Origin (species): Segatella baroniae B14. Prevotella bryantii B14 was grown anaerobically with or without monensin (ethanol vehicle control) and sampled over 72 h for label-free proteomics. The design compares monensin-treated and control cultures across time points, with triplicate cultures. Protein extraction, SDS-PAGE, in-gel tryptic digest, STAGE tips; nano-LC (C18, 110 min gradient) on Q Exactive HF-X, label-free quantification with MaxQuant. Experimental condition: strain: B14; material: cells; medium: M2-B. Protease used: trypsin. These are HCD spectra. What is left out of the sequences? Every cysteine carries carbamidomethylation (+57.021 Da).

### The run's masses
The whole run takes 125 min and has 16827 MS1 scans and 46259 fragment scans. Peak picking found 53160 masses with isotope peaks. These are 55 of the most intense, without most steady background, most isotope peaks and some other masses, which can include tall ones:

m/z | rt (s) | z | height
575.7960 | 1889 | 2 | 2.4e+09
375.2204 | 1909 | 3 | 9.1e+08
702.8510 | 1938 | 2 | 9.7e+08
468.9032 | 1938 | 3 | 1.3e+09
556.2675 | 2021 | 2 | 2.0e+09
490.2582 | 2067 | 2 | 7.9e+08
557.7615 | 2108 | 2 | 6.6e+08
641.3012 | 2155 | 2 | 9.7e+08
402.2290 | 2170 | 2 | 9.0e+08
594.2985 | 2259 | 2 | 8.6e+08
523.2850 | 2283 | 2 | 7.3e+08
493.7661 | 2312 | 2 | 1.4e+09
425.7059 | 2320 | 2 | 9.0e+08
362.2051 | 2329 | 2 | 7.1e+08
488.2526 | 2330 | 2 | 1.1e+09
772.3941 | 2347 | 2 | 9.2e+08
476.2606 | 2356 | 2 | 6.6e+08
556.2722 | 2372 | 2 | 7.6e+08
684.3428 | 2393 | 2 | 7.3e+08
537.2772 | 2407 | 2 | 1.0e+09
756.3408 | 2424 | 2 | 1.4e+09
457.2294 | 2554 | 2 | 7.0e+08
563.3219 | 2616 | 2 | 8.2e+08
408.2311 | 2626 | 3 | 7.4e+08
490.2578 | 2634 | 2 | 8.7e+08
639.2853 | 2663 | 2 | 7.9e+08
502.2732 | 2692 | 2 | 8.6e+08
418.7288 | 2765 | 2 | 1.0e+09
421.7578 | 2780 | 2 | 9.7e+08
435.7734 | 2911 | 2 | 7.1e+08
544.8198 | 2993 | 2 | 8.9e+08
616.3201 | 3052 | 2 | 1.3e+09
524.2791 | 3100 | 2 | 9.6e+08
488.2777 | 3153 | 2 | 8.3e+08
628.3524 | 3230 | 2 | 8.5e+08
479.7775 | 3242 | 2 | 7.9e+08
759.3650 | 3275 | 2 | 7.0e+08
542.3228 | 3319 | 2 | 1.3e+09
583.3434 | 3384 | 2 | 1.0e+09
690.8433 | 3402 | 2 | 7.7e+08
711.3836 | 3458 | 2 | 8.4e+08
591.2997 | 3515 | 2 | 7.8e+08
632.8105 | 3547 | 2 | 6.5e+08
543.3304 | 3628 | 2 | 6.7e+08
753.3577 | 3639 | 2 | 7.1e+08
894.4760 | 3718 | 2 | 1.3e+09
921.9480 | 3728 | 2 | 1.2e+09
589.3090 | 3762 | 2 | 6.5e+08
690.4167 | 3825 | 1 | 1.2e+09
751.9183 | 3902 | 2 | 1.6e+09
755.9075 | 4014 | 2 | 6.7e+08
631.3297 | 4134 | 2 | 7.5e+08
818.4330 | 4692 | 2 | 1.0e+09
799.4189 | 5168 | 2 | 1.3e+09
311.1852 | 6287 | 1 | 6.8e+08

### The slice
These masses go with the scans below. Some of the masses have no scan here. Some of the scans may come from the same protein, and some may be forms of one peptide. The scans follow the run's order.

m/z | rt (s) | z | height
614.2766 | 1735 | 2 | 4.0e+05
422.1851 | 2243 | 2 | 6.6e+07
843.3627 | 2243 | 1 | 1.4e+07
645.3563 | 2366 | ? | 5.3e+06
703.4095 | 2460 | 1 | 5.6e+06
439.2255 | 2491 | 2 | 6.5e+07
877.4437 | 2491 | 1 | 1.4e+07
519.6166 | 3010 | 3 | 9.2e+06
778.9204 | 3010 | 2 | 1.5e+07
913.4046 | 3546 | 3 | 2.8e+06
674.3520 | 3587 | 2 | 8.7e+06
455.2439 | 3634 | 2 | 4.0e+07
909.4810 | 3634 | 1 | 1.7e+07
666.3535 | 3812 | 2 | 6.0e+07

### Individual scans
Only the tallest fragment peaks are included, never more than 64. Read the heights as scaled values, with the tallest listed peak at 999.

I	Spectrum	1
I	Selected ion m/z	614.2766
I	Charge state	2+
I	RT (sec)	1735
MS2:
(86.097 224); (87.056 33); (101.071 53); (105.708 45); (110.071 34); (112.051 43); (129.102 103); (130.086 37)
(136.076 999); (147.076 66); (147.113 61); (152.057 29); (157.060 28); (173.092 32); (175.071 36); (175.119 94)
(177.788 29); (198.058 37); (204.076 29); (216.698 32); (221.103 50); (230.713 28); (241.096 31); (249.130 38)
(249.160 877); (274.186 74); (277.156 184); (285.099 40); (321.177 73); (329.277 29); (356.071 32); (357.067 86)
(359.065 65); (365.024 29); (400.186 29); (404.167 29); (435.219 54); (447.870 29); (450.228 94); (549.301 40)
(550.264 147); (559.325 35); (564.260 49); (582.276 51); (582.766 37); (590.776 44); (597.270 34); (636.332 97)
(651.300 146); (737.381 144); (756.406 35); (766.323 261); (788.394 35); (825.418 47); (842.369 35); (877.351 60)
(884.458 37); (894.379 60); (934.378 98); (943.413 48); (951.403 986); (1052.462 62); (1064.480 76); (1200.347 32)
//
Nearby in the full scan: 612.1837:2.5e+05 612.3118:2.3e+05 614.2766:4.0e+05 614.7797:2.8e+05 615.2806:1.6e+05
Fragment assignments: y1 at 147.113 | y3 at 321.177 | y4 at 435.219 | y5 at 564.260 | y6 at 651.300 | y7 at 766.323 | y8 at 894.379 | y9 at 951.403 | y10 at 1064.480 | b2 at 277.156 | y1-H2O at 129.102 | y1-NH3 at 130.086 | y8-NH3 at 877.351 | y9-NH3 at 934.378 | a2 at 249.160 | SS-CO internal at 147.076 | SS-H2O internal at 157.060 | SS internal at 175.071 | imm(L/I) at 86.097 | imm(N) at 87.056 | imm(Q) at 101.071 | imm(Y) at 136.076
Possible peptides:
- YLGQDSENSSK, 0.99
Source protein: Endopeptidase PepO (pepO, D8DW82, Segatella baroniae)

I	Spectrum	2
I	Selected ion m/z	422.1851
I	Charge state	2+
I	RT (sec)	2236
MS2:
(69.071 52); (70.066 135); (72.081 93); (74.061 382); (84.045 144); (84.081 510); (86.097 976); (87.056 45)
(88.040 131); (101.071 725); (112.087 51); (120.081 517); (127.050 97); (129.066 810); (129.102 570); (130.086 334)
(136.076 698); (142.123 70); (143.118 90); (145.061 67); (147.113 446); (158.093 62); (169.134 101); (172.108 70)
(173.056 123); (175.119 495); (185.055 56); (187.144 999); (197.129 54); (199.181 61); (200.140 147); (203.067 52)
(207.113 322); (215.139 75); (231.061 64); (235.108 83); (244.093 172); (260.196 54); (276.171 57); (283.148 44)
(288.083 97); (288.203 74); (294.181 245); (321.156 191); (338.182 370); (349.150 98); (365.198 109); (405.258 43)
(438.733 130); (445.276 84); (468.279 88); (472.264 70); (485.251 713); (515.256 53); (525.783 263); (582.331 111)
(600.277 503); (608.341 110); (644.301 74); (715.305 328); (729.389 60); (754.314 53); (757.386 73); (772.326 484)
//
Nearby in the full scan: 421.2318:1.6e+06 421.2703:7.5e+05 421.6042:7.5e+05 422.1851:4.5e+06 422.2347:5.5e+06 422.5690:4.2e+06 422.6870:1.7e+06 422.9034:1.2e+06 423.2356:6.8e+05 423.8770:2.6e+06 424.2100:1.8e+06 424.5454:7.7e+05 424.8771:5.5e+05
Fragment assignments: y1 at 175.119 | y2 at 338.182 | y3 at 485.251 | y4 at 600.277 | y5 at 715.305 | y6 at 772.326 | b2 at 129.066 | b3 at 244.093 | y1-NH3 at 158.093 | y2-NH3 at 321.156 | y5-H2O 2+ at 349.150 | y6-H2O at 754.314 | a2 at 101.071 | GD-CO internal at 145.061 | GD internal at 173.056 | DD-CO internal at 203.067 | DD internal at 231.061 | GDD internal at 288.083 | imm(D) at 88.040 | imm(R-NH3) at 112.087 | imm(F) at 120.081 | imm(Y) at 136.076
Possible peptides:
- AGDDFYR, 0.99
Source protein: Endopeptidase PepO (pepO, D8DW82, Segatella baroniae)

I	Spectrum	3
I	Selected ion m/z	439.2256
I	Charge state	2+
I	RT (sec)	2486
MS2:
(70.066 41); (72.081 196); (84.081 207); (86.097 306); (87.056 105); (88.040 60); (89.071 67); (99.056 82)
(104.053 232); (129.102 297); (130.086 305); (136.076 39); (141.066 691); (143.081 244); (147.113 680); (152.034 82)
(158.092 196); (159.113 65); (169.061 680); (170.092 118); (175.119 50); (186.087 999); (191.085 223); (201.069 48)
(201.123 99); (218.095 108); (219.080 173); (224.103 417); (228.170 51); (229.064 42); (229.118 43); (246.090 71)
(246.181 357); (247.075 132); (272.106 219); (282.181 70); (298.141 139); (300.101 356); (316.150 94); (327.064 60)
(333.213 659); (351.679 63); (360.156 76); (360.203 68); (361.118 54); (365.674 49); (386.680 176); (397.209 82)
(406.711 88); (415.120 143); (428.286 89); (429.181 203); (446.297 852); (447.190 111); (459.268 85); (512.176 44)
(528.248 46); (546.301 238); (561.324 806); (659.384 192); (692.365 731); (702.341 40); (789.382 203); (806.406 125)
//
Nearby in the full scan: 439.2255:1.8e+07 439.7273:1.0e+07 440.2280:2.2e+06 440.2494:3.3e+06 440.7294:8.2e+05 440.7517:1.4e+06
Fragment assignments: y1 at 147.113 | y2 at 246.181 | y3 at 333.213 | y4 at 446.297 | y5 at 561.324 | y6 at 692.365 | y7 at 806.406 | b2 at 186.087 | y1-H2O at 129.102 | y1-NH3 at 130.086 | y2-H2O at 228.170 | y4-H2O at 428.286 | y7-NH3 at 789.382 | b2-NH3 at 169.061 | b3-NH3 at 300.101 | a2 at 158.092 | LS internal at 201.123 | NM-CO internal at 218.095 | MD-CO internal at 219.080 | DL internal at 229.118 | NM internal at 246.090 | MD internal at 247.075 | DLS-H2O internal at 298.141 | DLS internal at 316.150 | MDL internal at 360.156 | NMD internal at 361.118 | MDLS internal at 447.190 | imm(V) at 72.081 | imm(K-NH3) at 84.081 | imm(L/I) at 86.097 | imm(N) at 87.056 | imm(D) at 88.040 | imm(M) at 104.053
Possible peptides:
- ANMDLSVK, 0.99
Source protein: Endopeptidase PepO (pepO, D8DW82, Segatella baroniae)

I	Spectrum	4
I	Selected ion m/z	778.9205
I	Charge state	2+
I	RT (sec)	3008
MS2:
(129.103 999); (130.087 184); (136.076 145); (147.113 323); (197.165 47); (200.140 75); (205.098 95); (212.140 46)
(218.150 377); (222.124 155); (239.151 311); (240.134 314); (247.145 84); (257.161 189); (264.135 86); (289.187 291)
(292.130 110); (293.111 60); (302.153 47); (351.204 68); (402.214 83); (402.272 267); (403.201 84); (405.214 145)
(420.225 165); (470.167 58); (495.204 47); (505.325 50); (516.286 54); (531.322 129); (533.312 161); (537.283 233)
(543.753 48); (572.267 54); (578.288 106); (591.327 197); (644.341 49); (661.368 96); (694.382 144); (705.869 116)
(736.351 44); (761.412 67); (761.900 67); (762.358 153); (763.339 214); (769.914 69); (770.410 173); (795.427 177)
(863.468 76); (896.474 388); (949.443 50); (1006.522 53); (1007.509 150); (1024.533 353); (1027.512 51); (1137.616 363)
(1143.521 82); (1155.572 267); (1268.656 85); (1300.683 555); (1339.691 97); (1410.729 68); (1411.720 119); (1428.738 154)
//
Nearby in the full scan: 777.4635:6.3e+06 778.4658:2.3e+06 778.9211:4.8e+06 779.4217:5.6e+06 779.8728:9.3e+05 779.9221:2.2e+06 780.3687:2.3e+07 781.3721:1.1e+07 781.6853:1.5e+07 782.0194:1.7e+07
Fragment assignments: y1 at 147.113 | y2 at 218.150 | y3 at 289.187 | y4 at 402.272 | y6 at 694.382 | y7 at 795.427 | y8 at 896.474 | y9 at 1024.533 | y10 at 1137.616 | y11 at 1300.683 | y12 at 1428.738 | b2 at 257.161 | b3 at 420.225 | b4 at 533.312 | b5 at 661.368 | b7 at 863.468 | b9 at 1155.572 | b9 2+ at 578.288 | b10 at 1268.656 | b11 at 1339.691 | b12 at 1410.729 | b12 2+ at 705.869 | y1-H2O at 129.103 | y1-NH3 at 130.087 | y2-H2O at 200.140 | y9-H2O at 1006.522 | y9-NH3 at 1007.509 | y12-NH3 at 1411.720 | b2-H2O at 239.151 | b2-NH3 at 240.134 | b3-H2O at 402.214 | b3-NH3 at 403.201 | b4-NH3 at 516.286 | b5-NH3 at 644.341 | precursor-H2O 2+ at 769.914 | precursor-NH3 2+ at 770.410 | QY-CO internal at 264.135 | QY internal at 292.130 | YE internal at 293.111 | QYL internal at 405.214 | imm(Y) at 136.076
Possible peptides:
- KQYLQTTYELAAK, 0.99
Source protein: Endopeptidase PepO (pepO, D8DW82, Segatella baroniae)

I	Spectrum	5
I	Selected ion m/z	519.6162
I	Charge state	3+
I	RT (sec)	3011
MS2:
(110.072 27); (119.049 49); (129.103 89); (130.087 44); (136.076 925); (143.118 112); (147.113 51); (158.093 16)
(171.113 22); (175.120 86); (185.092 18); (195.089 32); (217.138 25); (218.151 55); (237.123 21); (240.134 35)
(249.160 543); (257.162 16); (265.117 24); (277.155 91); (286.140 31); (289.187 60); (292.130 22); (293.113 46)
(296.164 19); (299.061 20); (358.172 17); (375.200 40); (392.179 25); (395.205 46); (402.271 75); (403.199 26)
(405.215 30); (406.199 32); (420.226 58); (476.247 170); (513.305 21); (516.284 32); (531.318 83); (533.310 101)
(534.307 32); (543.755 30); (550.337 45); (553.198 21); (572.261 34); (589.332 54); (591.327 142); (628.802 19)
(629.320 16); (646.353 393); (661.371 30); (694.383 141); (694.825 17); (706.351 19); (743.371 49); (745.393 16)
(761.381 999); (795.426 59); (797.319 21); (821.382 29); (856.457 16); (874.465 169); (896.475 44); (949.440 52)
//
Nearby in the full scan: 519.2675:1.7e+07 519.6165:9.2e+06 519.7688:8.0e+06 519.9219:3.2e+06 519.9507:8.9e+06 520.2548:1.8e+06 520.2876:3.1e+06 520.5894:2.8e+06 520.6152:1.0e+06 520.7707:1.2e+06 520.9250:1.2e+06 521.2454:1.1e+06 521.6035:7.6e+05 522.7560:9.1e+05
Same neutral mass as scan 4, at another charge and at about the same time. Shared peaks include that scan's b5, y1, y2, y3, y4, y6, y7 and y8.
Fragment assignments: y1 at 147.113 | y2 at 218.151 | y3 at 289.187 | y4 at 402.271 | y5 at 531.318 | y6 at 694.383 | y7 at 795.426 | y8 at 896.475 | b2 at 257.162 | b3 at 420.226 | b4 at 533.310 | b5 at 661.371 | y1-H2O at 129.103 | y1-NH3 at 130.087 | y5-H2O at 513.305 | b2-NH3 at 240.134 | b3-NH3 at 403.199 | b4-NH3 at 516.284 | b6-NH3 at 745.393 | QYL internal at 405.215 | YEL internal at 406.199 | imm(Y) at 136.076
Possible peptides:
- KQYLQTTYELAAK, 0.99
Source protein: Endopeptidase PepO (pepO, D8DW82, Segatella baroniae)
Probable second peptide in the scan: YLDGLTAER/2 at m/z 519.27, with y1 at 175.120 | b2 at 277.155 | y3 at 375.200 | y4 at 476.247 | y5 at 589.332 | y6 at 646.353 | y7 at 761.381 | y8 at 874.465

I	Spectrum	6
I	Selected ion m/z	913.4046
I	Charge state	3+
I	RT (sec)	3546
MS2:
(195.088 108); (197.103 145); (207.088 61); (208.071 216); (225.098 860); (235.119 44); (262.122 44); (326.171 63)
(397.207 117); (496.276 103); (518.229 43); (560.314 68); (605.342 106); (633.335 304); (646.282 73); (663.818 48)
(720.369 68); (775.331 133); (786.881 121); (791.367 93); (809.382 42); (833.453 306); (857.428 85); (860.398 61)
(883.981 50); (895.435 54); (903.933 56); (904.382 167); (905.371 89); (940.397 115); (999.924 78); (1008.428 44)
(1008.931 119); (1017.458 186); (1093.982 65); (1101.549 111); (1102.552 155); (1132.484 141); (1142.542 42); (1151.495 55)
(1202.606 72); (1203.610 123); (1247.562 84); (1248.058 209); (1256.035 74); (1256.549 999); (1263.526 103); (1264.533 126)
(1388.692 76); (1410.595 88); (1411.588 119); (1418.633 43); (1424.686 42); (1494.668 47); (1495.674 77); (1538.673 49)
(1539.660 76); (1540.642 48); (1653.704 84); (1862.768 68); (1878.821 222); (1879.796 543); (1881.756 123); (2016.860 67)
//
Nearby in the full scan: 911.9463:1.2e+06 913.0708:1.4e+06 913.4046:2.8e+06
Fragment assignments: y4 at 518.229 | y5 at 646.282 | y6 at 775.331 | y7 at 904.382 | y8 at 1017.458 | y9 at 1132.484 | y10 at 1263.526 | y11 at 1410.595 | y13 at 1538.673 | y14 at 1653.704 | y16 at 1879.796 | y16 2+ at 940.397 | y17 at 2016.860 | y17 2+ at 1008.931 | y19 2+ at 1093.982 | y20 2+ at 1151.495 | y22 2+ at 1256.549 | b2 at 225.098 | b7 at 720.369 | b8 at 857.428 | b13 2+ at 663.818 | y16-NH3 at 1862.768 | y17-H2O 2+ at 999.924 | y22-H2O 2+ at 1247.562 | y22-NH3 2+ at 1248.058 | b2-H2O at 207.088 | a2 at 197.103 | HP internal at 235.119 | PLD internal at 326.171 | PLDA internal at 397.207 | PLDAV internal at 496.276 | PLDAVH internal at 633.335 | y10 13C at 1264.533 | y11 13C at 1411.588
Possible peptides:
- SHPLDAVHPEN[Deamidated]GAFMDLEEQNNDR at M+2, 0.90
Source protein: Endopeptidase PepO (pepO, D8DW82, Segatella baroniae)

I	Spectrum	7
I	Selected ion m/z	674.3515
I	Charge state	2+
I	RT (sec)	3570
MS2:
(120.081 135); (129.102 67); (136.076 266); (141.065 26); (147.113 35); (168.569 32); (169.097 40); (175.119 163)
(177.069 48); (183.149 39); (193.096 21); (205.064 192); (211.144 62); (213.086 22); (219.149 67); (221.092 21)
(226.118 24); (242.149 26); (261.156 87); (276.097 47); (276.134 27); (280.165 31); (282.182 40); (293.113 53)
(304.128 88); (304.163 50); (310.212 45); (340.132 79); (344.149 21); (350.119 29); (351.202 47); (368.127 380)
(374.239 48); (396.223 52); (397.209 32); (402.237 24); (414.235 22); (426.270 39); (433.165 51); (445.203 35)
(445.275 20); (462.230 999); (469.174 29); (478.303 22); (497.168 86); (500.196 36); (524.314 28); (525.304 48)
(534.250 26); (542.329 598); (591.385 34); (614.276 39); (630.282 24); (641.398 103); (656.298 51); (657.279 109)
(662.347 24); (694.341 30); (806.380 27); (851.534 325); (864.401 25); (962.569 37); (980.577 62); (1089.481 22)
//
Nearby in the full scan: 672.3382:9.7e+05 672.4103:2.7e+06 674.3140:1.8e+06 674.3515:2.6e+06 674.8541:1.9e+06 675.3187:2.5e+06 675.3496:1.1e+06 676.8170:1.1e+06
Fragment assignments: y1 at 147.113 | y2 at 261.156 | y3 at 374.239 | y4 at 445.275 | y5 at 542.329 | y6 at 641.398 | y8 at 851.534 | y8 2+ at 426.270 | y9 at 980.577 | b2 at 205.064 | b3 at 368.127 | b4 at 497.168 | b7 at 806.380 | y1-H2O at 129.102 | y5-NH3 at 525.304 | y9-H2O at 962.569 | b2-CH4SO at 141.065 | b3-CH4SO at 304.128 | b3-H2O at 350.119 | a2 at 177.069 | a3 at 340.132 | a4 at 469.174 | PA internal at 169.097 | PI-CO internal at 183.149 | GY-CO internal at 193.096 | PI internal at 211.144 | GY internal at 221.092 | PAL internal at 282.182 | YE internal at 293.113 | PIV internal at 310.212 | PALN internal at 396.223 | PIVPA internal at 478.303 | PIVPAL internal at 591.385 | imm(Y) at 136.076
Possible peptides:
- M[Oxidation]GYEPIVPALNK, 0.99
Source protein: Endopeptidase PepO (pepO, D8DW82, Segatella baroniae)

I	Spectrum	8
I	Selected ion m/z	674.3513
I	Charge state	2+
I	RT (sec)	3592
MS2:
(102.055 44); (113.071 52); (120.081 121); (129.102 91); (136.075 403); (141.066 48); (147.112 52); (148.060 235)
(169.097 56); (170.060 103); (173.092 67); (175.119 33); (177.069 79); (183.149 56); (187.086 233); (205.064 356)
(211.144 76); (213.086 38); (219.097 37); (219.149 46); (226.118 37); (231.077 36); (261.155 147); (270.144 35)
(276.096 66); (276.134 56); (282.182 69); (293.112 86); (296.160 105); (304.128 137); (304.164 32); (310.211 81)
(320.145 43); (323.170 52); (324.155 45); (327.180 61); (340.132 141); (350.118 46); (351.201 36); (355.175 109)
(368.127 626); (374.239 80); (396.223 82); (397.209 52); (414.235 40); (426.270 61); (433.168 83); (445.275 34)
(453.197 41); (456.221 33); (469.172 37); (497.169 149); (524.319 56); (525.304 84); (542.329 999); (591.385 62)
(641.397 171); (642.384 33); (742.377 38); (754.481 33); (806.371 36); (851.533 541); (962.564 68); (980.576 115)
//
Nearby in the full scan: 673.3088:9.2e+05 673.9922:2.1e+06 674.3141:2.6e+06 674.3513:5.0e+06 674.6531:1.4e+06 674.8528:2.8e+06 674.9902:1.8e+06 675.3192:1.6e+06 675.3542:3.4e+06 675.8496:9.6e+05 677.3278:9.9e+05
Same precursor as scan 7 and at about the same time. The peaks in common include that scan's y2, y3, y4, y5, y6, y8, y8 2+ and y9.
Fragment assignments: y1 at 147.112 | y2 at 261.155 | y3 at 374.239 | y4 at 445.275 | y5 at 542.329 | y6 at 641.397 | y7 at 754.481 | y8 at 851.533 | y8 2+ at 426.270 | y9 at 980.576 | b2 at 205.064 | b3 at 368.127 | b4 at 497.169 | b7 at 806.371 | y1-H2O at 129.102 | y5-NH3 at 525.304 | y9-H2O at 962.564 | b2-CH4SO at 141.066 | b3-CH4SO at 304.128 | b3-H2O at 350.118 | b4-CH4SO at 433.168 | b7-CH4SO at 742.377 | a2 at 177.069 | a3 at 340.132 | a4 at 469.172 | PA internal at 169.097 | PI-CO internal at 183.149 | PI internal at 211.144 | PAL internal at 282.182 | YE internal at 293.112 | PIV internal at 310.211 | PALN internal at 396.223 | PIVPAL internal at 591.385 | imm(E) at 102.055 | imm(Y) at 136.075
Possible peptides:
- M[Oxidation]GYEPIVPALNK, 0.99
Source protein: Endopeptidase PepO (pepO, D8DW82, Segatella baroniae)

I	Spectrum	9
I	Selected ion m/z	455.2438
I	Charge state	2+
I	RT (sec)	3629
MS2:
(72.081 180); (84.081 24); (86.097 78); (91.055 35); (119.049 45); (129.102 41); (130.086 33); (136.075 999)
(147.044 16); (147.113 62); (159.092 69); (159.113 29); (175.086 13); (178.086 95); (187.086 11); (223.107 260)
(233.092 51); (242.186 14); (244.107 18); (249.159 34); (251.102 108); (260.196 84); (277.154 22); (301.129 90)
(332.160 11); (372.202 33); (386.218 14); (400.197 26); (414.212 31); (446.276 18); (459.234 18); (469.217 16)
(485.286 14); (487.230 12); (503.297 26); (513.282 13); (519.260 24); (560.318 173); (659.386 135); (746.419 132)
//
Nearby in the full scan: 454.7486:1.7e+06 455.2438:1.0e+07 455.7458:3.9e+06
Fragment assignments: y1 at 147.113 | y2 at 260.196 | y3 at 446.276 | y4 at 503.297 | y5 at 560.318 | y6 at 659.386 | y7 at 746.419 | b2 at 251.102 | y1-H2O at 129.102 | y1-NH3 at 130.086 | y2-H2O at 242.186 | y4-H2O at 485.286 | b2-H2O at 233.092 | b3-H2O at 332.160 | a2 at 223.107 | GW internal at 244.107 | GGW internal at 301.129 | VGGW internal at 400.197 | GGWL internal at 414.212 | imm(V) at 72.081 | imm(K-NH3) at 84.081 | imm(L/I) at 86.097 | imm(Y) at 136.075 | imm(W) at 159.092
Possible peptides:
- YSVGGWLK, 0.99
Source protein: Endopeptidase PepO (pepO, D8DW82, Segatella baroniae)

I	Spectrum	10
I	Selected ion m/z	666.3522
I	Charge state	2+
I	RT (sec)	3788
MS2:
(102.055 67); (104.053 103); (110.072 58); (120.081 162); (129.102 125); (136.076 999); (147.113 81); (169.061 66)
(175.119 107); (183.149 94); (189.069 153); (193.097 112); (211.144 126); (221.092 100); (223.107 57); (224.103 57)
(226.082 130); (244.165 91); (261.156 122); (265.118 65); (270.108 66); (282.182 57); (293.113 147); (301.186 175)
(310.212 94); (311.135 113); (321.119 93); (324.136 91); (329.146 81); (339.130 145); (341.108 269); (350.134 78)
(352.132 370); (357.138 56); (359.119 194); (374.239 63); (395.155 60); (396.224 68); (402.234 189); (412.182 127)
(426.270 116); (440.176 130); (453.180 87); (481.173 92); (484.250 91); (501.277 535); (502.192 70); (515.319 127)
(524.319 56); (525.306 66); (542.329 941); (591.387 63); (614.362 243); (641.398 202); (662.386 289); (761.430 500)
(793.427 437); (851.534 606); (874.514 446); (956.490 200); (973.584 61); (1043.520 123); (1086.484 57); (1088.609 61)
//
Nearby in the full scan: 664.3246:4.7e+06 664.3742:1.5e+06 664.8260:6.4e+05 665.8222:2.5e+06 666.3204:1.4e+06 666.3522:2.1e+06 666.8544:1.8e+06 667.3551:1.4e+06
Relative to scan 8, the neutral mass is about 16.00 Da lighter. Recurring here: that scan's y1, y2, y3, y5, y6, y8 and y8 2+. Shifted by that mass: that scan's b2 to 189.069, b3 to 352.132, b4 to 481.173.
Fragment assignments: y1 at 147.113 | y2 at 261.156 | y3 at 374.239 | y5 at 542.329 | y6 at 641.398 | y8 at 851.534 | y8 2+ at 426.270 | b2 at 189.069 | b3 at 352.132 | b4 at 481.173 | y1-H2O at 129.102 | y5-NH3 at 525.306 | a3 at 324.136 | a4 at 453.180 | PAL internal at 282.182 | PIV internal at 310.212 | GYE internal at 350.134 | PALN internal at 396.224 | PIVPAL internal at 591.387 | imm(E) at 102.055 | imm(M) at 104.053 | imm(Y) at 136.076
Possible peptides:
- MGYEPIVPALNK, 0.98
Source protein: Endopeptidase PepO (pepO, D8DW82, Segatella baroniae)
Probable second peptide in the scan: EGTSYMFLTGPK/2 at m/z 665.82, with y2 at 244.165 | y3 at 301.186 | y4 at 402.234 | y5 at 515.319 | y6 at 662.386 | y7 at 793.427 | y8 at 956.490 | y9 at 1043.520

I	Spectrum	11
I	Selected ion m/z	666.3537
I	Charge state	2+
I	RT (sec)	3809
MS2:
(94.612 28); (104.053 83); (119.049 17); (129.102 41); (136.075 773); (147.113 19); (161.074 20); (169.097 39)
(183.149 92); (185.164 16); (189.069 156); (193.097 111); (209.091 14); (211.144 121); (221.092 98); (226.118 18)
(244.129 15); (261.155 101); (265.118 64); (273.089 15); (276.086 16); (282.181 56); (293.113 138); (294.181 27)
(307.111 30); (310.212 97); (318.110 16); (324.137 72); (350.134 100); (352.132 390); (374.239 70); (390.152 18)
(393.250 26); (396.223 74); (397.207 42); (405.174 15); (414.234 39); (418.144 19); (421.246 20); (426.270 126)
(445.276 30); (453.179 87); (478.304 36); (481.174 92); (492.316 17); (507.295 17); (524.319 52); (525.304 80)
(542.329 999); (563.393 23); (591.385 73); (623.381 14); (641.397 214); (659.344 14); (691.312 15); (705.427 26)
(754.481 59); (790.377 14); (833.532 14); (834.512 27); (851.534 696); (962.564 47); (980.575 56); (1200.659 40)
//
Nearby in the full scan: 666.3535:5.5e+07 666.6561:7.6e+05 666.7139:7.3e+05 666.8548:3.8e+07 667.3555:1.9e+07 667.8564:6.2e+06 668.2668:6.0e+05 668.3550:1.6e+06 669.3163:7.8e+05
The same precursor as scan 10 and at about the same time. Shared peaks include scan 10's b4, y1, y2, y3, y5, y6, y8 and y8 2+.
Fragment assignments: y1 at 147.113 | y2 at 261.155 | y3 at 374.239 | y4 at 445.276 | y5 at 542.329 | y6 at 641.397 | y7 at 754.481 | y8 at 851.534 | y8 2+ at 426.270 | y9 at 980.575 | y11 at 1200.659 | b2 at 189.069 | b3 at 352.132 | b4 at 481.174 | b6 at 691.312 | b7 at 790.377 | y1-H2O at 129.102 | y2-NH3 at 244.129 | y5-NH3 at 525.304 | y8-NH3 at 834.512 | y9-H2O at 962.564 | a2 at 161.074 | a3 at 324.137 | a4 at 453.179 | PA internal at 169.097 | PI-CO internal at 183.149 | GY-CO internal at 193.097 | PI internal at 211.144 | GY internal at 221.092 | YE-CO internal at 265.118 | PAL internal at 282.181 | YE internal at 293.113 | PIV internal at 310.212 | GYE internal at 350.134 | PALN internal at 396.223 | PIVPA internal at 478.304 | PIVPAL internal at 591.385 | imm(M) at 104.053 | imm(Y) at 136.075
Possible peptides:
- MGYEPIVPALNK, 0.99
Source protein: Endopeptidase PepO (pepO, D8DW82, Segatella baroniae)

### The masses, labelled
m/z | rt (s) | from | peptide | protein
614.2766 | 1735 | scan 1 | YLGQDSENSSK | pepO
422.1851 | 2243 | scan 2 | AGDDFYR | pepO
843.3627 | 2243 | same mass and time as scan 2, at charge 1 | AGDDFYR | pepO
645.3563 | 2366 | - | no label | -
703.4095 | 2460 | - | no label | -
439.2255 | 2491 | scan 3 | ANMDLSVK | pepO
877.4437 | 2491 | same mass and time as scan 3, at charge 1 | ANMDLSVK | pepO
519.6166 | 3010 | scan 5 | KQYLQTTYELAAK | pepO
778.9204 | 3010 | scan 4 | KQYLQTTYELAAK | pepO
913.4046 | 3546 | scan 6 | SHPLDAVHPEN[Deamidated]GAFMDLEEQNNDR at M+2 | pepO
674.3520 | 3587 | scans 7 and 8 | M[Oxidation]GYEPIVPALNK | pepO
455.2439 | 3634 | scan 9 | YSVGGWLK | pepO
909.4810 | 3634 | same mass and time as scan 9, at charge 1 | YSVGGWLK | pepO
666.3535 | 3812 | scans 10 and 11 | MGYEPIVPALNK | pepO

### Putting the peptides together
- Scans 1, 2, 3, 4, 5, 6, 7, 8, 9, 10 and 11: 7 peptides of Endopeptidase PepO (pepO, D8DW82, Segatella baroniae). These scans cover residues 30-76, 114-125, 133-145 and 155-165 of its 676 residues.